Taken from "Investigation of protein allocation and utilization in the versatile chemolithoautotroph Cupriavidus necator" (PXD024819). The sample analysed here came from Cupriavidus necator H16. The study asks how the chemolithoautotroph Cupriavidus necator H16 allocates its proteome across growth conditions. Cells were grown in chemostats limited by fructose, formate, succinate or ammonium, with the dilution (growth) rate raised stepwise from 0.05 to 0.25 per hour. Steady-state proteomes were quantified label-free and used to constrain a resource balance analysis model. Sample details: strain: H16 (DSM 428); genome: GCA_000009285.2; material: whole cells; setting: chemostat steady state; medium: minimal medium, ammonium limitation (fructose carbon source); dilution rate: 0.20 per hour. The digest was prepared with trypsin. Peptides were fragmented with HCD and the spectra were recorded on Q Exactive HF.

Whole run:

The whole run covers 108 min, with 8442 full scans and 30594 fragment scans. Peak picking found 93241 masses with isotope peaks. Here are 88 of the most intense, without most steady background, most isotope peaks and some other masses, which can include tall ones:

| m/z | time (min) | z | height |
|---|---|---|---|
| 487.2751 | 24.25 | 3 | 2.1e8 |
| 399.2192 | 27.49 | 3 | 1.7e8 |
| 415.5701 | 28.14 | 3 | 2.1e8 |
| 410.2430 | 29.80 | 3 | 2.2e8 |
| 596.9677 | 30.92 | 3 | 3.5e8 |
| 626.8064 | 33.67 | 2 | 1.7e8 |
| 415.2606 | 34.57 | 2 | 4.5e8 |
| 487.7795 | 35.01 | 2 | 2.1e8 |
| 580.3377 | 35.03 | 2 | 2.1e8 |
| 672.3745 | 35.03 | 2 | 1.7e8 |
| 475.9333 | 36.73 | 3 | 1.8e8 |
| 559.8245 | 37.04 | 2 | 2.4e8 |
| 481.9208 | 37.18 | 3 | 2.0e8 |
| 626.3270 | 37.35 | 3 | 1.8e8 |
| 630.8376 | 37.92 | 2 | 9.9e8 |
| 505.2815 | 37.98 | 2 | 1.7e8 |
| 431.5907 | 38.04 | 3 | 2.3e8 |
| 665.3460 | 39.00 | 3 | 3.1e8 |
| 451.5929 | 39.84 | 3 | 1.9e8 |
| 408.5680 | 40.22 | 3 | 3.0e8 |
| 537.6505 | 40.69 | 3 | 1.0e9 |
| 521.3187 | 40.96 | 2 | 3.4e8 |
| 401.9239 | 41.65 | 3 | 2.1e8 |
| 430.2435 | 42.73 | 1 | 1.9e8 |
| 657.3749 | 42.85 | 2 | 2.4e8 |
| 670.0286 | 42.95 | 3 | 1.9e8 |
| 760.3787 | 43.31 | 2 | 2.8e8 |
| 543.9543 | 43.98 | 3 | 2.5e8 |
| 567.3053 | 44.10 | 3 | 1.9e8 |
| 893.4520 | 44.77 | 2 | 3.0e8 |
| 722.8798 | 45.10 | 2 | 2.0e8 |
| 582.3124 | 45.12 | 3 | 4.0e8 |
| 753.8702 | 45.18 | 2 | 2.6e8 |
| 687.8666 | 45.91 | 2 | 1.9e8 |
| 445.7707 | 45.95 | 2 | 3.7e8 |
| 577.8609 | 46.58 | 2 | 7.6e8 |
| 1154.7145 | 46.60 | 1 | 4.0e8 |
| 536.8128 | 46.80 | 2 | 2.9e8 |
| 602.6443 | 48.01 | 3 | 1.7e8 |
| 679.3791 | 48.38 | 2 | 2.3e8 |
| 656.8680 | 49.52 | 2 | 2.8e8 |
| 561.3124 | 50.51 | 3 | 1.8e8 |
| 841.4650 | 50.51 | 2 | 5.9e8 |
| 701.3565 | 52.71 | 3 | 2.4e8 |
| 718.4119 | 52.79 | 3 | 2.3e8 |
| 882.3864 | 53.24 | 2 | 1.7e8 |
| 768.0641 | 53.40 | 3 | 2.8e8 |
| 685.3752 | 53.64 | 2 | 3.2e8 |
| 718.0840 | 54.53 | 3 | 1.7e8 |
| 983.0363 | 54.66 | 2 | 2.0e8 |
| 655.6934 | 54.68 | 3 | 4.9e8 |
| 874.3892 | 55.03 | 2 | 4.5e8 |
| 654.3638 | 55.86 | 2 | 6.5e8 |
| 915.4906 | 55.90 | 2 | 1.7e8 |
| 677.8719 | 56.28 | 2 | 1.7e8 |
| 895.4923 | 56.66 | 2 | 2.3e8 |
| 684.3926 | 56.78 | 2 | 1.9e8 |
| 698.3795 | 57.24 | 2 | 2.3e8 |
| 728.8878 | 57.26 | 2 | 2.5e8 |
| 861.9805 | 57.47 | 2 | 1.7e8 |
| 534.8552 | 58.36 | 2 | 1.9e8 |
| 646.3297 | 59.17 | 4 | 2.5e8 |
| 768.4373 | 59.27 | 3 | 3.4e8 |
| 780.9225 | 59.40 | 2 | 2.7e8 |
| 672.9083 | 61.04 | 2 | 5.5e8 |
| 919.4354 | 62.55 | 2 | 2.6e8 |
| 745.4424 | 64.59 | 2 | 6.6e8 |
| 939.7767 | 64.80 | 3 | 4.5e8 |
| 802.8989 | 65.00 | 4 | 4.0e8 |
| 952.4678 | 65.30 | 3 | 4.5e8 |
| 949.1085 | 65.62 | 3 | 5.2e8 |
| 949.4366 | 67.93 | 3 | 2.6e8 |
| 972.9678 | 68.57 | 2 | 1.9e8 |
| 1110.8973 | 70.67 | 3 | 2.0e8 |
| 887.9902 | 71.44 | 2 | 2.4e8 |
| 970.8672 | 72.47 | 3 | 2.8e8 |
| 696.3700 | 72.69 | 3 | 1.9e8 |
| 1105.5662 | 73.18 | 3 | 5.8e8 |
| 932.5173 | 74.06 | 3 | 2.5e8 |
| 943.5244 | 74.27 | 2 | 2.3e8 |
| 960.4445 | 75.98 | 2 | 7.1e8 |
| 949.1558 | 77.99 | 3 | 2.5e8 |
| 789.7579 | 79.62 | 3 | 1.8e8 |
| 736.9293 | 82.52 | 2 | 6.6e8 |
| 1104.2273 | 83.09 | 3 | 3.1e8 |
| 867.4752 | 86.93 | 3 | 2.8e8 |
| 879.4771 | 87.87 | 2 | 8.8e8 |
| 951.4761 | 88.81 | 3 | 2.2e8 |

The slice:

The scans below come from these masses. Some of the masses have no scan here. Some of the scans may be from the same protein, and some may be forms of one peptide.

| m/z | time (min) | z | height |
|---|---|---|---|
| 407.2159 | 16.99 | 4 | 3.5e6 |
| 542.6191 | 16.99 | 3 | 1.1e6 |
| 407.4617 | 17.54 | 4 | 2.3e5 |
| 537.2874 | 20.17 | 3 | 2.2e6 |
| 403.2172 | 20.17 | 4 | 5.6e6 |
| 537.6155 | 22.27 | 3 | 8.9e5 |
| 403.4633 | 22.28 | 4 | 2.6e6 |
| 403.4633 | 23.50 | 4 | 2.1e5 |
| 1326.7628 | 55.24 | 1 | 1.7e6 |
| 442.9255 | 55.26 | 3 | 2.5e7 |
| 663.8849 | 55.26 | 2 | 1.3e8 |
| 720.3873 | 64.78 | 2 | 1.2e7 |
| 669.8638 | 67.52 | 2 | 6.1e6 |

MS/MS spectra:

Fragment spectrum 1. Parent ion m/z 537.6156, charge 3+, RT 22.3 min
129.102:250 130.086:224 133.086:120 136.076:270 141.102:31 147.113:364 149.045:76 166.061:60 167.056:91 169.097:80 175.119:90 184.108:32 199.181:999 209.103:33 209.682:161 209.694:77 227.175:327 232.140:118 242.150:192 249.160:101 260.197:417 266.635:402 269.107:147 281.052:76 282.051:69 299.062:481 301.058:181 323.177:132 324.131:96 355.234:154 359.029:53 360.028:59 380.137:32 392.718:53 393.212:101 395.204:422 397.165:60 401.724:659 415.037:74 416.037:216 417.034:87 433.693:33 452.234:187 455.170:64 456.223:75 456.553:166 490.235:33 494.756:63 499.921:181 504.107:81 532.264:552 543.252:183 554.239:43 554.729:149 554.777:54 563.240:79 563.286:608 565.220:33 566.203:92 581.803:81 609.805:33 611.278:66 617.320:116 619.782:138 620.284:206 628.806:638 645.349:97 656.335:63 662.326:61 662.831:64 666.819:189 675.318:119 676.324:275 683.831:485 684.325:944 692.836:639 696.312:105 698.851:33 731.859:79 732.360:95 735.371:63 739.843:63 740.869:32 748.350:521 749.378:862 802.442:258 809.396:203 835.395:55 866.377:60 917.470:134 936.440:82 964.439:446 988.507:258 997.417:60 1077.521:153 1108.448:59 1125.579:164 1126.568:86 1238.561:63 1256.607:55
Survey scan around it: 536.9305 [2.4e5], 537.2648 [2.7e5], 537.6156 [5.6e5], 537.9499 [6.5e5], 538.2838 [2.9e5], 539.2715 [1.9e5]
Possible sequences:
- ILQMHAN(+0.98)QREEIK, 0.99
Source protein: Elongation factor G (fusA, Q0K611)
Ions assigned: 147.113 (y1 +K) | 260.197 (y2 +I) | 802.442 (y6) | 401.724 (y6 2+) | 917.470 (y7 +N(+0.98)) | 988.507 (y8 +A) | 494.756 (y8 2+) | 563.286 (y9 2+ +H) | 1256.607 (y10 +M) | 628.806 (y10 2+) | 692.836 (y11 2+ +Q) | 749.378 (y12 2+ +L) | 499.921 (y12 3+) | 227.175 (b2 +IL) | 355.234 (b3 +Q) | 809.396 (b7) | 676.324 (b11 2+) | 129.102 (y1-H2O) | 130.086 (y1-NH3) | 392.718 (y6-H2O 2+) | 393.212 (y6-NH3 2+) | 554.777 (y9-NH3 2+) | 683.831 (y11-H2O 2+) | 684.325 (y11-NH3 2+) | 740.869 (y12-NH3 2+) | 199.181 (a2) | 209.103 (internal-HA) | 242.150 (internal-LQ) | 269.107 (internal-MH) | 324.131 (internal-HAN(+0.98)) | 397.165 (internal-QMH) | 455.170 (internal-MHAN(+0.98)) | 543.252 (internal-QREE)

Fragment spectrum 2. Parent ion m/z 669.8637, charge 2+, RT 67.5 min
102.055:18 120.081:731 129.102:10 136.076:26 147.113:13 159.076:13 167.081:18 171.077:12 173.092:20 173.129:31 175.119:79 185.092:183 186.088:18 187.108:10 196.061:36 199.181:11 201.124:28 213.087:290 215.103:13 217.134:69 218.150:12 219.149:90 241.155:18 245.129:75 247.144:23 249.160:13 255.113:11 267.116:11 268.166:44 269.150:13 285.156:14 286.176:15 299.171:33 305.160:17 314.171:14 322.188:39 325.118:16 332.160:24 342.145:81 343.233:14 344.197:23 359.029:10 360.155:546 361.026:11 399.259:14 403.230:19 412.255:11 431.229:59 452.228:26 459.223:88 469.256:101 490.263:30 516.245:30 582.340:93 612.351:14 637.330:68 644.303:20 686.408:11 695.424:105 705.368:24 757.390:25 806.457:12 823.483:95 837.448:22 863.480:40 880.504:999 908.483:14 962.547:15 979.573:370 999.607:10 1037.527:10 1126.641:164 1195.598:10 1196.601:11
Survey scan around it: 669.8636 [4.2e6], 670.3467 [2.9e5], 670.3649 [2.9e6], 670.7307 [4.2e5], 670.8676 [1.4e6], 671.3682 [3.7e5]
Possible sequences:
- DPFVGQLIFFR, 0.99
Source protein: Elongation factor G (fusA, Q0K611)
Ions assigned: 175.119 (y1 +R) | 322.188 (y2 +F) | 469.256 (y3 +F) | 582.340 (y4 +I) | 695.424 (y5 +L) | 823.483 (y6 +Q) | 880.504 (y7 +G) | 979.573 (y8 +V) | 1126.641 (y9 +F) | 612.351 (y10 2+ +P) | 213.087 (b2 +DP) | 360.155 (b3 +F) | 459.223 (b4 +V) | 516.245 (b5 +G) | 644.303 (b6 +Q) | 757.390 (b7 +L) | 305.160 (y2-NH3) | 452.228 (y3-NH3) | 806.457 (y6-NH3) | 863.480 (y7-NH3) | 962.547 (y8-NH3) | 342.145 (b3-H2O) | 185.092 (a2) | 332.160 (a3) | 431.229 (a4) | 186.088 (internal-GQ) | 217.134 (internal-PF-CO) | 219.149 (internal-FV-CO) | 245.129 (internal-PF) | 247.144 (internal-FV) | 285.156 (internal-VGQ) | 299.171 (internal-GQL) | 344.197 (internal-PFV) | 412.255 (internal-GQLI) | 120.081 (Imm-F)

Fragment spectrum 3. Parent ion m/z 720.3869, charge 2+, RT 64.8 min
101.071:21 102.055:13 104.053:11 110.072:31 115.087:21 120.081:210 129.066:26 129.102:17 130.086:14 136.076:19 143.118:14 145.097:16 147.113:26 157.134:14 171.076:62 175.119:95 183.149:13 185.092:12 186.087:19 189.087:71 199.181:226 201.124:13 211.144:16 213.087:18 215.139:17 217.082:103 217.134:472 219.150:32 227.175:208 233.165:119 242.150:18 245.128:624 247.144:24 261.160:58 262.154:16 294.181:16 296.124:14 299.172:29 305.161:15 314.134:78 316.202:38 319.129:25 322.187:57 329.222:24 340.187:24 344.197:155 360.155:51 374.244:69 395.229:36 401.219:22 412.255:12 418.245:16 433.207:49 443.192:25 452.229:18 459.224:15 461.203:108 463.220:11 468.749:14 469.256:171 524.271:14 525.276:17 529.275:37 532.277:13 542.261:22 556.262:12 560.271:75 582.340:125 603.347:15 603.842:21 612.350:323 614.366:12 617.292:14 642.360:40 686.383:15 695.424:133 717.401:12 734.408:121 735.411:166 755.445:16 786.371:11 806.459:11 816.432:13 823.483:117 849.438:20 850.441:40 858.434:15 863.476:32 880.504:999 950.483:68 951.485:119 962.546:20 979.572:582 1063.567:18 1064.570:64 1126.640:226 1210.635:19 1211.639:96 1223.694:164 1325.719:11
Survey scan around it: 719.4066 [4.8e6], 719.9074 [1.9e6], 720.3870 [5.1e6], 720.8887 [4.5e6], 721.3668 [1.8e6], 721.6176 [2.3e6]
Compared with scan 2, the neutral mass is about 101.05 Da heavier. Recurring here: that scan's y3, y4, y5, y6, y7, y8, y9 and y10 2+. Moved by the same mass: scan 2's b2 to 314.134 (b3 here), b3 to 461.203 (b4 here), b4 to 560.271 (b5 here), b5 to 617.292 (b6 here), b7 to 858.434 (b8 here).
Possible sequences:
- TDPFVGQLIFFR, 0.99
Source protein: Elongation factor G (fusA, Q0K611)
Ions assigned: 175.119 (y1 +R) | 322.187 (y2 +F) | 469.256 (y3 +F) | 582.340 (y4 +I) | 695.424 (y5 +L) | 823.483 (y6 +Q) | 880.504 (y7 +G) | 979.572 (y8 +V) | 1126.640 (y9 +F) | 1223.694 (y10 +P) | 612.350 (y10 2+) | 217.082 (b2 +TD) | 314.134 (b3 +P) | 461.203 (b4 +F) | 560.271 (b5 +V) | 617.292 (b6 +G) | 858.434 (b8 +QL) | 305.161 (y2-NH3) | 452.229 (y3-NH3) | 806.459 (y6-NH3) | 863.476 (y7-NH3) | 962.546 (y8-NH3) | 603.842 (y10-NH3 2+) | 296.124 (b3-H2O) | 443.192 (b4-H2O) | 542.261 (b5-H2O) | 189.087 (a2) | 433.207 (a4) | 532.277 (a5) | 185.092 (internal-DP-CO) | 186.087 (internal-GQ) | 199.181 (internal-LI-CO) | 213.087 (internal-DP) | 217.134 (internal-PF-CO) | 219.150 (internal-FV-CO) | 227.175 (internal-LI) | 233.165 (internal-IF-CO) | 242.150 (internal-QL) | 245.128 (internal-PF) | 247.144 (internal-FV) | 261.160 (internal-IF) | 299.172 (internal-GQL) | 344.197 (internal-PFV) | 360.155 (internal-DPF) | 374.244 (internal-LIF) | 401.219 (internal-PFVG) | 412.255 (internal-GQLI) | 459.224 (internal-DPFV) | 529.275 (internal-PFVGQ) | 642.360 (internal-PFVGQL) | 101.071 (Imm-Q) | 120.081 (Imm-F)

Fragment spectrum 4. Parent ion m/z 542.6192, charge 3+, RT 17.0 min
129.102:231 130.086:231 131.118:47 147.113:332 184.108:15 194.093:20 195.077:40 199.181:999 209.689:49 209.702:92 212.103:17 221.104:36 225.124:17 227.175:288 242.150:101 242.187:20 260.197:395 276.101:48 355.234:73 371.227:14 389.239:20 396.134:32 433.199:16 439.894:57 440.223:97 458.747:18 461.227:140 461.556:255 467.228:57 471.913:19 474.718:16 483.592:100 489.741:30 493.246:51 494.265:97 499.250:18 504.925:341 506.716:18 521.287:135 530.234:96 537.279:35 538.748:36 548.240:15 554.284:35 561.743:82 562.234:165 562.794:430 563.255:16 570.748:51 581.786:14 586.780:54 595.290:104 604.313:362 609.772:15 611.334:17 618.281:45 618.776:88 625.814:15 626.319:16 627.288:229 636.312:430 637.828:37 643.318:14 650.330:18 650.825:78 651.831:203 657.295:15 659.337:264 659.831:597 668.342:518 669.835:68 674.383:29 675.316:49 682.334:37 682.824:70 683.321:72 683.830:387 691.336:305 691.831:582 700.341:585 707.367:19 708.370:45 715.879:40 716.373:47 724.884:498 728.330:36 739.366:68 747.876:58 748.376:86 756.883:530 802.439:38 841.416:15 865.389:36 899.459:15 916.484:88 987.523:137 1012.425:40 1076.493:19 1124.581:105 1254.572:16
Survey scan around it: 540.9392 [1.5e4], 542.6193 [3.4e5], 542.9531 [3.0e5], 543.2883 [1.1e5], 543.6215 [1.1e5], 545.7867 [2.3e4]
Relative to scan 1, the neutral mass is about 15.01 Da heavier. The peaks in common include that scan's b2, b3, y1, y2 and y6. Moved by the same mass, divided by the ion's charge: that scan's b11 2+ to 683.830, y10 2+ to 636.312, y11 2+ to 700.341, y12 2+ to 756.883, y12 3+ to 504.925.
Possible sequences:
- ILQM(+15.99)HANQREEIK, 0.99
Source protein: Elongation factor G (fusA, Q0K611)
Ions assigned: 147.113 (y1 +K) | 260.197 (y2 +I) | 389.239 (y3 +E) | 674.383 (y5 +RE) | 802.439 (y6 +Q) | 916.484 (y7 +N) | 458.747 (y7 2+) | 987.523 (y8 +A) | 494.265 (y8 2+) | 1124.581 (y9 +H) | 562.794 (y9 2+) | 636.312 (y10 2+ +M(+15.99)) | 700.341 (y11 2+ +Q) | 467.228 (y11 3+) | 756.883 (y12 2+ +L) | 504.925 (y12 3+) | 227.175 (b2 +IL) | 355.234 (b3 +Q) | 683.830 (b11 2+) | 129.102 (y1-H2O) | 130.086 (y1-NH3) | 242.187 (y2-H2O) | 371.227 (y3-H2O) | 899.459 (y7-NH3) | 554.284 (y9-NH3 2+) | 604.313 (y10-CH4SO 2+) | 668.342 (y11-CH4SO 2+) | 691.336 (y11-H2O 2+) | 691.831 (y11-NH3 2+) | 724.884 (y12-CH4SO 2+) | 747.876 (y12-H2O 2+) | 748.376 (y12-NH3 2+) | 675.316 (b11-NH3 2+) | 199.181 (a2) | 521.287 (prec-CH4SO 3+) | 242.150 (internal-LQ) | 276.101 (internal-QM(+15.99))

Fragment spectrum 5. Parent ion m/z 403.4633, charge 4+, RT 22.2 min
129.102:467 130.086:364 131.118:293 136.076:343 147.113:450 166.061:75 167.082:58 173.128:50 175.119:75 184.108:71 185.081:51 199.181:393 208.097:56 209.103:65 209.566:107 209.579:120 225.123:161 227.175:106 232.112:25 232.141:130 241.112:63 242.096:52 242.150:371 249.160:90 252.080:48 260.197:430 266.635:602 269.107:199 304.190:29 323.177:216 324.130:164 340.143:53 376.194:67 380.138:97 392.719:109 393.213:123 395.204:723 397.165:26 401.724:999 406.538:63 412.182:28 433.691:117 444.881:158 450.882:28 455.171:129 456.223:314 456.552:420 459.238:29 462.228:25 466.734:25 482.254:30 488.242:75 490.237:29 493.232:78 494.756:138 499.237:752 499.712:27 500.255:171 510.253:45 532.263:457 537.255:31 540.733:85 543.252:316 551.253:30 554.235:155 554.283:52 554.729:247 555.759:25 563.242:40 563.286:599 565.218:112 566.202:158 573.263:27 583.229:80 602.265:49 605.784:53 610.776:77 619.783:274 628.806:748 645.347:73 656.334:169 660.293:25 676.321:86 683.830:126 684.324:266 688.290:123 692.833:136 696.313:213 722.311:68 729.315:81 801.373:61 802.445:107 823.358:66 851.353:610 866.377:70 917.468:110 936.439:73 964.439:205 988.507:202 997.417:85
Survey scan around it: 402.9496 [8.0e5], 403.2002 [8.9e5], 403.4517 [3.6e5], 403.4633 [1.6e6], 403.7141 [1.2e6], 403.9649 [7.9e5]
Same neutral mass as scan 1, in a different charge state and at about the same time. Shared peaks include that scan's y6, y6 2+, y7, y8, y8 2+, y9 2+, y10 2+ and y11 2+.
Possible sequences:
- ILQMHAN(+0.98)QREEIK, 0.99
Source protein: Elongation factor G (fusA, Q0K611)
Ions assigned: 147.113 (y1 +K) | 260.197 (y2 +I) | 802.445 (y6) | 401.724 (y6 2+) | 917.468 (y7 +N(+0.98)) | 459.238 (y7 2+) | 988.507 (y8 +A) | 494.756 (y8 2+) | 563.286 (y9 2+ +H) | 628.806 (y10 2+ +M) | 692.833 (y11 2+ +Q) | 462.228 (y11 3+) | 227.175 (b2 +IL) | 676.321 (b11 2+) | 129.102 (y1-H2O) | 130.086 (y1-NH3) | 392.719 (y6-H2O 2+) | 393.213 (y6-NH3 2+) | 554.283 (y9-H2O 2+) | 683.830 (y11-H2O 2+) | 684.324 (y11-NH3 2+) | 199.181 (a2) | 324.130 (internal-HAN(+0.98)) | 340.143 (internal-MHA) | 397.165 (internal-QMH) | 455.171 (internal-MHAN(+0.98)) | 510.253 (internal-LQMH) | 543.252 (internal-QREE)

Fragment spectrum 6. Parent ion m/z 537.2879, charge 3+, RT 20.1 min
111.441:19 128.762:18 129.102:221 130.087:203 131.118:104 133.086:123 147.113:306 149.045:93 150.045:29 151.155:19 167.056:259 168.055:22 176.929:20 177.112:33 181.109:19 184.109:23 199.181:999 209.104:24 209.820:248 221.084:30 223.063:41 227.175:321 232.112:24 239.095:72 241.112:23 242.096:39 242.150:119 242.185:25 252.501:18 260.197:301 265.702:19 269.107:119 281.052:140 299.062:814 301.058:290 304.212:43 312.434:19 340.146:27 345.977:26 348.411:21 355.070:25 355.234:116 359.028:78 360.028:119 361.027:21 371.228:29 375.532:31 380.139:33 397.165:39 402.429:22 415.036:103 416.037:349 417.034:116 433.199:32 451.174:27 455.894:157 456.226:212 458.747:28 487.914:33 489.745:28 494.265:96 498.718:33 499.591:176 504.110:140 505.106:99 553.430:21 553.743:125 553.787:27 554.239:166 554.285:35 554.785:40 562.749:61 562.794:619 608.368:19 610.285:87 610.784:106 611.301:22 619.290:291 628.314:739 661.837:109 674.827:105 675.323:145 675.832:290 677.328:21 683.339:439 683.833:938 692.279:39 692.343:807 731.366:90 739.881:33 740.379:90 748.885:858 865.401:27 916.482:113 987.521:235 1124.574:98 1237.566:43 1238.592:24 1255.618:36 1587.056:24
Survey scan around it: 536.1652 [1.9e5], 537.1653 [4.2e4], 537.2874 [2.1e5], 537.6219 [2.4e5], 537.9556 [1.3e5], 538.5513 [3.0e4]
Against scan 5, this peptide measures about 0.98 Da lighter. The peaks in common include that scan's b2, y1 and y2. Shifted by that mass, divided by the ion's charge: scan 5's b11 2+ to 675.832, y7 to 916.482, y7 2+ to 458.747, y8 to 987.521, y8 2+ to 494.265.
Possible sequences:
- ILQMHANQREEIK, 0.99
Source protein: Elongation factor G (fusA, Q0K611)
Ions assigned: 147.113 (y1 +K) | 260.197 (y2 +I) | 916.482 (y7) | 458.747 (y7 2+) | 987.521 (y8 +A) | 494.265 (y8 2+) | 1124.574 (y9 +H) | 562.794 (y9 2+) | 1255.618 (y10 +M) | 628.314 (y10 2+) | 692.343 (y11 2+ +Q) | 748.885 (y12 2+ +L) | 499.591 (y12 3+) | 227.175 (b2 +IL) | 355.234 (b3 +Q) | 675.832 (b11 2+) | 129.102 (y1-H2O) | 130.087 (y1-NH3) | 242.185 (y2-H2O) | 371.228 (y3-H2O) | 553.787 (y9-H2O 2+) | 554.285 (y9-NH3 2+) | 1238.592 (y10-NH3) | 683.339 (y11-H2O 2+) | 683.833 (y11-NH3 2+) | 739.881 (y12-H2O 2+) | 199.181 (a2) | 181.109 (internal-HA-CO) | 209.104 (internal-HA) | 241.112 (internal-MH-CO) | 242.150 (internal-LQ) | 269.107 (internal-MH) | 340.146 (internal-MHA) | 397.165 (internal-QMH) | 554.785 (y9-NH3 2+ isotope)

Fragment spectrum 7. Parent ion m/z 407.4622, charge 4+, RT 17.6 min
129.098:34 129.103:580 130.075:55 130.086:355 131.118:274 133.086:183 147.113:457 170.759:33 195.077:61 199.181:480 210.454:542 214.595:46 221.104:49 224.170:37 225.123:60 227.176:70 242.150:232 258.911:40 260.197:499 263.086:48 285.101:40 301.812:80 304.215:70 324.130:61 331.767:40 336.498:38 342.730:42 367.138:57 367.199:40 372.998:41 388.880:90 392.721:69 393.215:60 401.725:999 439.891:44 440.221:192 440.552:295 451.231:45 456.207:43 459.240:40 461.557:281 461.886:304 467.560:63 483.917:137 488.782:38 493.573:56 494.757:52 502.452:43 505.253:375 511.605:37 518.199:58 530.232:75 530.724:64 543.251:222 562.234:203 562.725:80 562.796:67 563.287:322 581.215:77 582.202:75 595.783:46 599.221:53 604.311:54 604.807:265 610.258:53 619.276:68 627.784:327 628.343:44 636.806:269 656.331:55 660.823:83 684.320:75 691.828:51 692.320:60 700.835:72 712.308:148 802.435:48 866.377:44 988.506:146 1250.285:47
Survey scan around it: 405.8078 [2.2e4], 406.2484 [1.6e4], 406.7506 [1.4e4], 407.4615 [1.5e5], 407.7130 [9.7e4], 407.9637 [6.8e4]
Against scan 4, the neutral mass is about 0.98 Da heavier. The peaks in common include that scan's b2, y1 and y2. Shifted by that mass, divided by the ion's charge: scan 4's b11 2+ to 684.320, y7 2+ to 459.240, y8 to 988.506, y8 2+ to 494.757, y9 2+ to 563.287.
Possible sequences:
- ILQM(+15.99)HAN(+0.98)QREEIK, 0.99
Source protein: Elongation factor G (fusA, Q0K611)
Ions assigned: 147.113 (y1 +K) | 260.197 (y2 +I) | 401.725 (y6 2+) | 459.240 (y7 2+ +N(+0.98)) | 988.506 (y8 +A) | 494.757 (y8 2+) | 563.287 (y9 2+ +H) | 636.806 (y10 2+ +M(+15.99)) | 700.835 (y11 2+ +Q) | 467.560 (y11 3+) | 505.253 (y12 3+ +L) | 227.176 (b2 +IL) | 684.320 (b11 2+) | 129.103 (y1-H2O) | 130.086 (y1-NH3) | 392.721 (y6-H2O 2+) | 393.215 (y6-NH3 2+) | 604.807 (y10-CH4SO 2+) | 691.828 (y11-H2O 2+) | 692.320 (y11-NH3 2+) | 199.181 (a2) | 242.150 (internal-LQ) | 285.101 (internal-M(+15.99)H) | 324.130 (internal-HAN(+0.98)) | 543.251 (internal-QREE)

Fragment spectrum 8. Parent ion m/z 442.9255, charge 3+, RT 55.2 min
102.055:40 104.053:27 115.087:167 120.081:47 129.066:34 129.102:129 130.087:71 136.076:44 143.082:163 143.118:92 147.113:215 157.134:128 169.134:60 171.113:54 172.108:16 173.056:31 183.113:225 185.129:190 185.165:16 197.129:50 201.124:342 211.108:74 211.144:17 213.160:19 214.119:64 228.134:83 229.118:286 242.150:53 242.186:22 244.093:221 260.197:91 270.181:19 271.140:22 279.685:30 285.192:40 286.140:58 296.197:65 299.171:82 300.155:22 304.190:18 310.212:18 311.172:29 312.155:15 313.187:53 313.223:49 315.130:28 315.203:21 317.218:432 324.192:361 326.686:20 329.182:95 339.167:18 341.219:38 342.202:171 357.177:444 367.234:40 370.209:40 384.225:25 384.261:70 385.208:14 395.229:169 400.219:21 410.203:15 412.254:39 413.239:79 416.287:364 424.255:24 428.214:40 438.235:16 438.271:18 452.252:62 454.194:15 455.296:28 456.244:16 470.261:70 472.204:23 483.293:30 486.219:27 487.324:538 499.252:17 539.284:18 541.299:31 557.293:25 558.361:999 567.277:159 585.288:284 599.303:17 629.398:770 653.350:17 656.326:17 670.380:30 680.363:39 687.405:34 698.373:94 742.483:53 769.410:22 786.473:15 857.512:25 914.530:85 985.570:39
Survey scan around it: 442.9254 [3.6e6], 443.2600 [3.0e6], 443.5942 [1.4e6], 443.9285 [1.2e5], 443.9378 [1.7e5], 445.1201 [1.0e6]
Possible sequences:
- EVLAGDIAAAVGLK, 0.99
Source protein: Elongation factor G (fusA, Q0K611)
Ions assigned: 147.113 (y1 +K) | 260.197 (y2 +L) | 317.218 (y3 +G) | 416.287 (y4 +V) | 487.324 (y5 +A) | 558.361 (y6 +A) | 279.685 (y6 2+) | 629.398 (y7 +A) | 315.203 (y7 2+) | 742.483 (y8 +I) | 857.512 (y9 +D) | 914.530 (y10 +G) | 985.570 (y11 +A) | 229.118 (b2 +EV) | 342.202 (b3 +L) | 413.239 (b4 +A) | 470.261 (b5 +G) | 585.288 (b6 +D) | 698.373 (b7 +I) | 769.410 (b8 +A) | 129.102 (y1-H2O) | 130.087 (y1-NH3) | 242.186 (y2-H2O) | 211.108 (b2-H2O) | 324.192 (b3-H2O) | 395.229 (b4-H2O) | 452.252 (b5-H2O) | 567.277 (b6-H2O) | 680.363 (b7-H2O) | 102.055 (a1) | 201.124 (a2) | 557.293 (a6) | 670.380 (a7) | 115.087 (internal-AA-CO) | 129.066 (internal-AG) | 143.082 (internal-AA) | 143.118 (internal-AV-CO) | 157.134 (internal-LA-CO) | 171.113 (internal-AV) | 173.056 (internal-GD) | 185.129 (internal-LA) | 185.165 (internal-VL-CO) | 213.160 (internal-VL) | 214.119 (internal-AAA) | 228.134 (internal-AVG) | 242.150 (internal-LAG) | 244.093 (internal-AGD) | 270.181 (internal-VGL) | 286.140 (internal-GDI) | 299.171 (internal-AAVG) | 300.155 (internal-DIA) | 313.187 (internal-AAAV) | 341.219 (internal-VLAG) | 357.177 (internal-LAGD)

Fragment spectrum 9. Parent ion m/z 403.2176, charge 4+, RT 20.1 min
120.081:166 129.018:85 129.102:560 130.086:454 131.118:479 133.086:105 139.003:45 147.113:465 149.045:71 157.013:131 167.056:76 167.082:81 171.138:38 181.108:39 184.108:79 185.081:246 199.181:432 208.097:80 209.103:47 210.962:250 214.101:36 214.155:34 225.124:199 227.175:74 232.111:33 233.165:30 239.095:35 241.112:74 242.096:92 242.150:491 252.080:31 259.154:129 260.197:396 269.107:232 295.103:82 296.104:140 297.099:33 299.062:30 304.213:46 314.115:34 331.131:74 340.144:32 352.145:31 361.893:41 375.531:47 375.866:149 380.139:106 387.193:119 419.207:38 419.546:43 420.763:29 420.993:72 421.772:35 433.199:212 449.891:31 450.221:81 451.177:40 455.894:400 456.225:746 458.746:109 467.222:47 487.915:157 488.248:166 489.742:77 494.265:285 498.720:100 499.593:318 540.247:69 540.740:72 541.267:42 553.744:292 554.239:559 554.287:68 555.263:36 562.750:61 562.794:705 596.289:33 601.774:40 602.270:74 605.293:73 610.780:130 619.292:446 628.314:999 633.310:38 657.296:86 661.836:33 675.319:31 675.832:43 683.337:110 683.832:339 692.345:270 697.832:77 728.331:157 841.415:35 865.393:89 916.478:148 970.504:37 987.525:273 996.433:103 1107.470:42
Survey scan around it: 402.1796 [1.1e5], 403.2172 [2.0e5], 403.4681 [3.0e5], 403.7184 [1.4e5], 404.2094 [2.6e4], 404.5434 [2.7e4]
Same neutral mass as scan 6, at another charge and at about the same time. Shared peaks include scan 6's y7, y7 2+, y8, y8 2+, y9 2+, y10 2+, y11 2+ and y12 3+.
Possible sequences:
- ILQMHANQREEIK, 0.99
Source protein: Elongation factor G (fusA, Q0K611)
Ions assigned: 147.113 (y1 +K) | 260.197 (y2 +I) | 916.478 (y7) | 458.746 (y7 2+) | 987.525 (y8 +A) | 494.265 (y8 2+) | 562.794 (y9 2+ +H) | 375.531 (y9 3+) | 628.314 (y10 2+ +M) | 692.345 (y11 2+ +Q) | 499.593 (y12 3+ +L) | 227.175 (b2 +IL) | 675.832 (b11 2+) | 129.102 (y1-H2O) | 130.086 (y1-NH3) | 970.504 (y8-NH3) | 683.337 (y11-H2O 2+) | 683.832 (y11-NH3 2+) | 199.181 (a2) | 340.144 (internal-MHA)

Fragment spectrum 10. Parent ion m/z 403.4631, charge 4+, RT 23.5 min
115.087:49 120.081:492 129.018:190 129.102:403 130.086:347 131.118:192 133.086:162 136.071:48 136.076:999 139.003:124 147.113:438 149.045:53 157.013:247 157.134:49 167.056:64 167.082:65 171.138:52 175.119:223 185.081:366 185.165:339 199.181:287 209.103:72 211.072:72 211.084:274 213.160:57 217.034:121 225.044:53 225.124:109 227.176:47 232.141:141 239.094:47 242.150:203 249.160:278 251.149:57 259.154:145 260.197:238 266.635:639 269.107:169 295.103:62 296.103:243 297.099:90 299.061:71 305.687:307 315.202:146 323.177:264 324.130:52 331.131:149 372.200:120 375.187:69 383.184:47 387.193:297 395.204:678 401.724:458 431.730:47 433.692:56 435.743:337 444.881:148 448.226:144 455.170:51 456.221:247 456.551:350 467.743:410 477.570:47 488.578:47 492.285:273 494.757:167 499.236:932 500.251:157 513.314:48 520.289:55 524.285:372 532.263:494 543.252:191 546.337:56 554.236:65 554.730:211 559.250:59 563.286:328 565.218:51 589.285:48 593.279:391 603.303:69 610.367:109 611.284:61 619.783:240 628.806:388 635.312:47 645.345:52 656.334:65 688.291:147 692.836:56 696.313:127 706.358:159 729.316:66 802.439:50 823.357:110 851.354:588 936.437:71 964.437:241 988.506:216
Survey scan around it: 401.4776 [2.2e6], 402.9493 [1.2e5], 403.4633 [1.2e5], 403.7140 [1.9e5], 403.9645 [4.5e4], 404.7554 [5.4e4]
The same precursor as scan 5. Shared peaks include that scan's y2, y6, y6 2+, y8, y8 2+, y9 2+, y10 2+ and y11 2+.
Possible sequences:
- ILQMHAN(+0.98)QREEIK, 0.98
Source protein: Elongation factor G (fusA, Q0K611)
Ions assigned: 147.113 (y1 +K) | 260.197 (y2 +I) | 802.439 (y6) | 401.724 (y6 2+) | 988.506 (y8 +AN(+0.98)) | 494.757 (y8 2+) | 563.286 (y9 2+ +H) | 628.806 (y10 2+ +M) | 692.836 (y11 2+ +Q) | 227.176 (b2 +IL) | 129.102 (y1-H2O) | 130.086 (y1-NH3) | 199.181 (a2)

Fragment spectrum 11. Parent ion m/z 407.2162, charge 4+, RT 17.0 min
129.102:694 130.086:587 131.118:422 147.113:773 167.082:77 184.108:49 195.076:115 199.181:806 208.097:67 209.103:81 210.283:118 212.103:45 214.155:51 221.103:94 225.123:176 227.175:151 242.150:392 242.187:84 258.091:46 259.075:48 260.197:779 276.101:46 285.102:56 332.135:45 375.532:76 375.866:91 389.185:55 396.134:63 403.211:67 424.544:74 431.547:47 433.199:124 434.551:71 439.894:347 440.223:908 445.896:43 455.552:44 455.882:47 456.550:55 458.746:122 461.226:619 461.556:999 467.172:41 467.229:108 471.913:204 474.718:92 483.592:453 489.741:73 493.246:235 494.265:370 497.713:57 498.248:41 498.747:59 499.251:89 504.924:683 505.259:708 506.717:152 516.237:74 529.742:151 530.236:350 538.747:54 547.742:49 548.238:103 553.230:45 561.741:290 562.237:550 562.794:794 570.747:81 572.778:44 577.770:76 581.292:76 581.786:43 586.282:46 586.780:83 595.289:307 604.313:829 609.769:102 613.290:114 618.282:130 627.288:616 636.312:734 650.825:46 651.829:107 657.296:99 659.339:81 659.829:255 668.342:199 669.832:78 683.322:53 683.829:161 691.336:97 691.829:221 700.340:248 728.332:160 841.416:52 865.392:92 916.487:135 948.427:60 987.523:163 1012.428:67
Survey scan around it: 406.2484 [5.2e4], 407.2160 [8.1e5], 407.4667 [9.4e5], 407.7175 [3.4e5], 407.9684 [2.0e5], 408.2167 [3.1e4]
The same neutral mass as scan 4, in a different charge state and at about the same time. Shared peaks include scan 4's y7 2+, y8, y8 2+, y9 2+, y10 2+, y11 2+, y11 3+ and y12 3+.
Possible sequences:
- ILQM(+15.99)HANQREEIK, 0.99
Source protein: Elongation factor G (fusA, Q0K611)
Ions assigned: 147.113 (y1 +K) | 260.197 (y2 +I) | 916.487 (y7) | 458.746 (y7 2+) | 987.523 (y8 +A) | 494.265 (y8 2+) | 562.794 (y9 2+ +H) | 375.532 (y9 3+) | 636.312 (y10 2+ +M(+15.99)) | 424.544 (y10 3+) | 700.340 (y11 2+ +Q) | 467.229 (y11 3+) | 504.924 (y12 3+ +L) | 227.175 (b2 +IL) | 683.829 (b11 2+) | 129.102 (y1-H2O) | 130.086 (y1-NH3) | 242.187 (y2-H2O) | 604.313 (y10-CH4SO 2+) | 668.342 (y11-CH4SO 2+) | 691.336 (y11-H2O 2+) | 691.829 (y11-NH3 2+) | 199.181 (a2) | 389.185 (internal-LQM(+15.99)) | 375.866 (y9 3+ isotope) | 505.259 (y12 3+ isotope)

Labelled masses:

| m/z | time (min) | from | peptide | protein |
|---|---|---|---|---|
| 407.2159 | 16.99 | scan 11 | ILQM(+15.99)HANQREEIK | fusA |
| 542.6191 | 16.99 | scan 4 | ILQM(+15.99)HANQREEIK | fusA |
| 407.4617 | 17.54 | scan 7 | ILQM(+15.99)HAN(+0.98)QREEIK | fusA |
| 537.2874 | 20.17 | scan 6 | ILQMHANQREEIK | fusA |
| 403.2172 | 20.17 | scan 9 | ILQMHANQREEIK | fusA |
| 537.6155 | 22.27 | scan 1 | ILQMHAN(+0.98)QREEIK | fusA |
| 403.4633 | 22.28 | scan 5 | ILQMHAN(+0.98)QREEIK | fusA |
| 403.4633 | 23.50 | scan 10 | ILQMHAN(+0.98)QREEIK | fusA |
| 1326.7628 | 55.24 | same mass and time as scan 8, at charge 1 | EVLAGDIAAAVGLK | fusA |
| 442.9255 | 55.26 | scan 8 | EVLAGDIAAAVGLK | fusA |
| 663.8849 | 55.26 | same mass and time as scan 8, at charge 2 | EVLAGDIAAAVGLK | fusA |
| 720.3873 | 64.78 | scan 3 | TDPFVGQLIFFR | fusA |
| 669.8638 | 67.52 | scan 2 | DPFVGQLIFFR | fusA |

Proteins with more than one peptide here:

- Scans 1, 2, 3, 4, 5, 6, 7, 8, 9, 10 and 11: 4 peptides of Elongation factor G (fusA, Q0K611). These scans cover residues 326-337 and 363-389 of its 702 residues.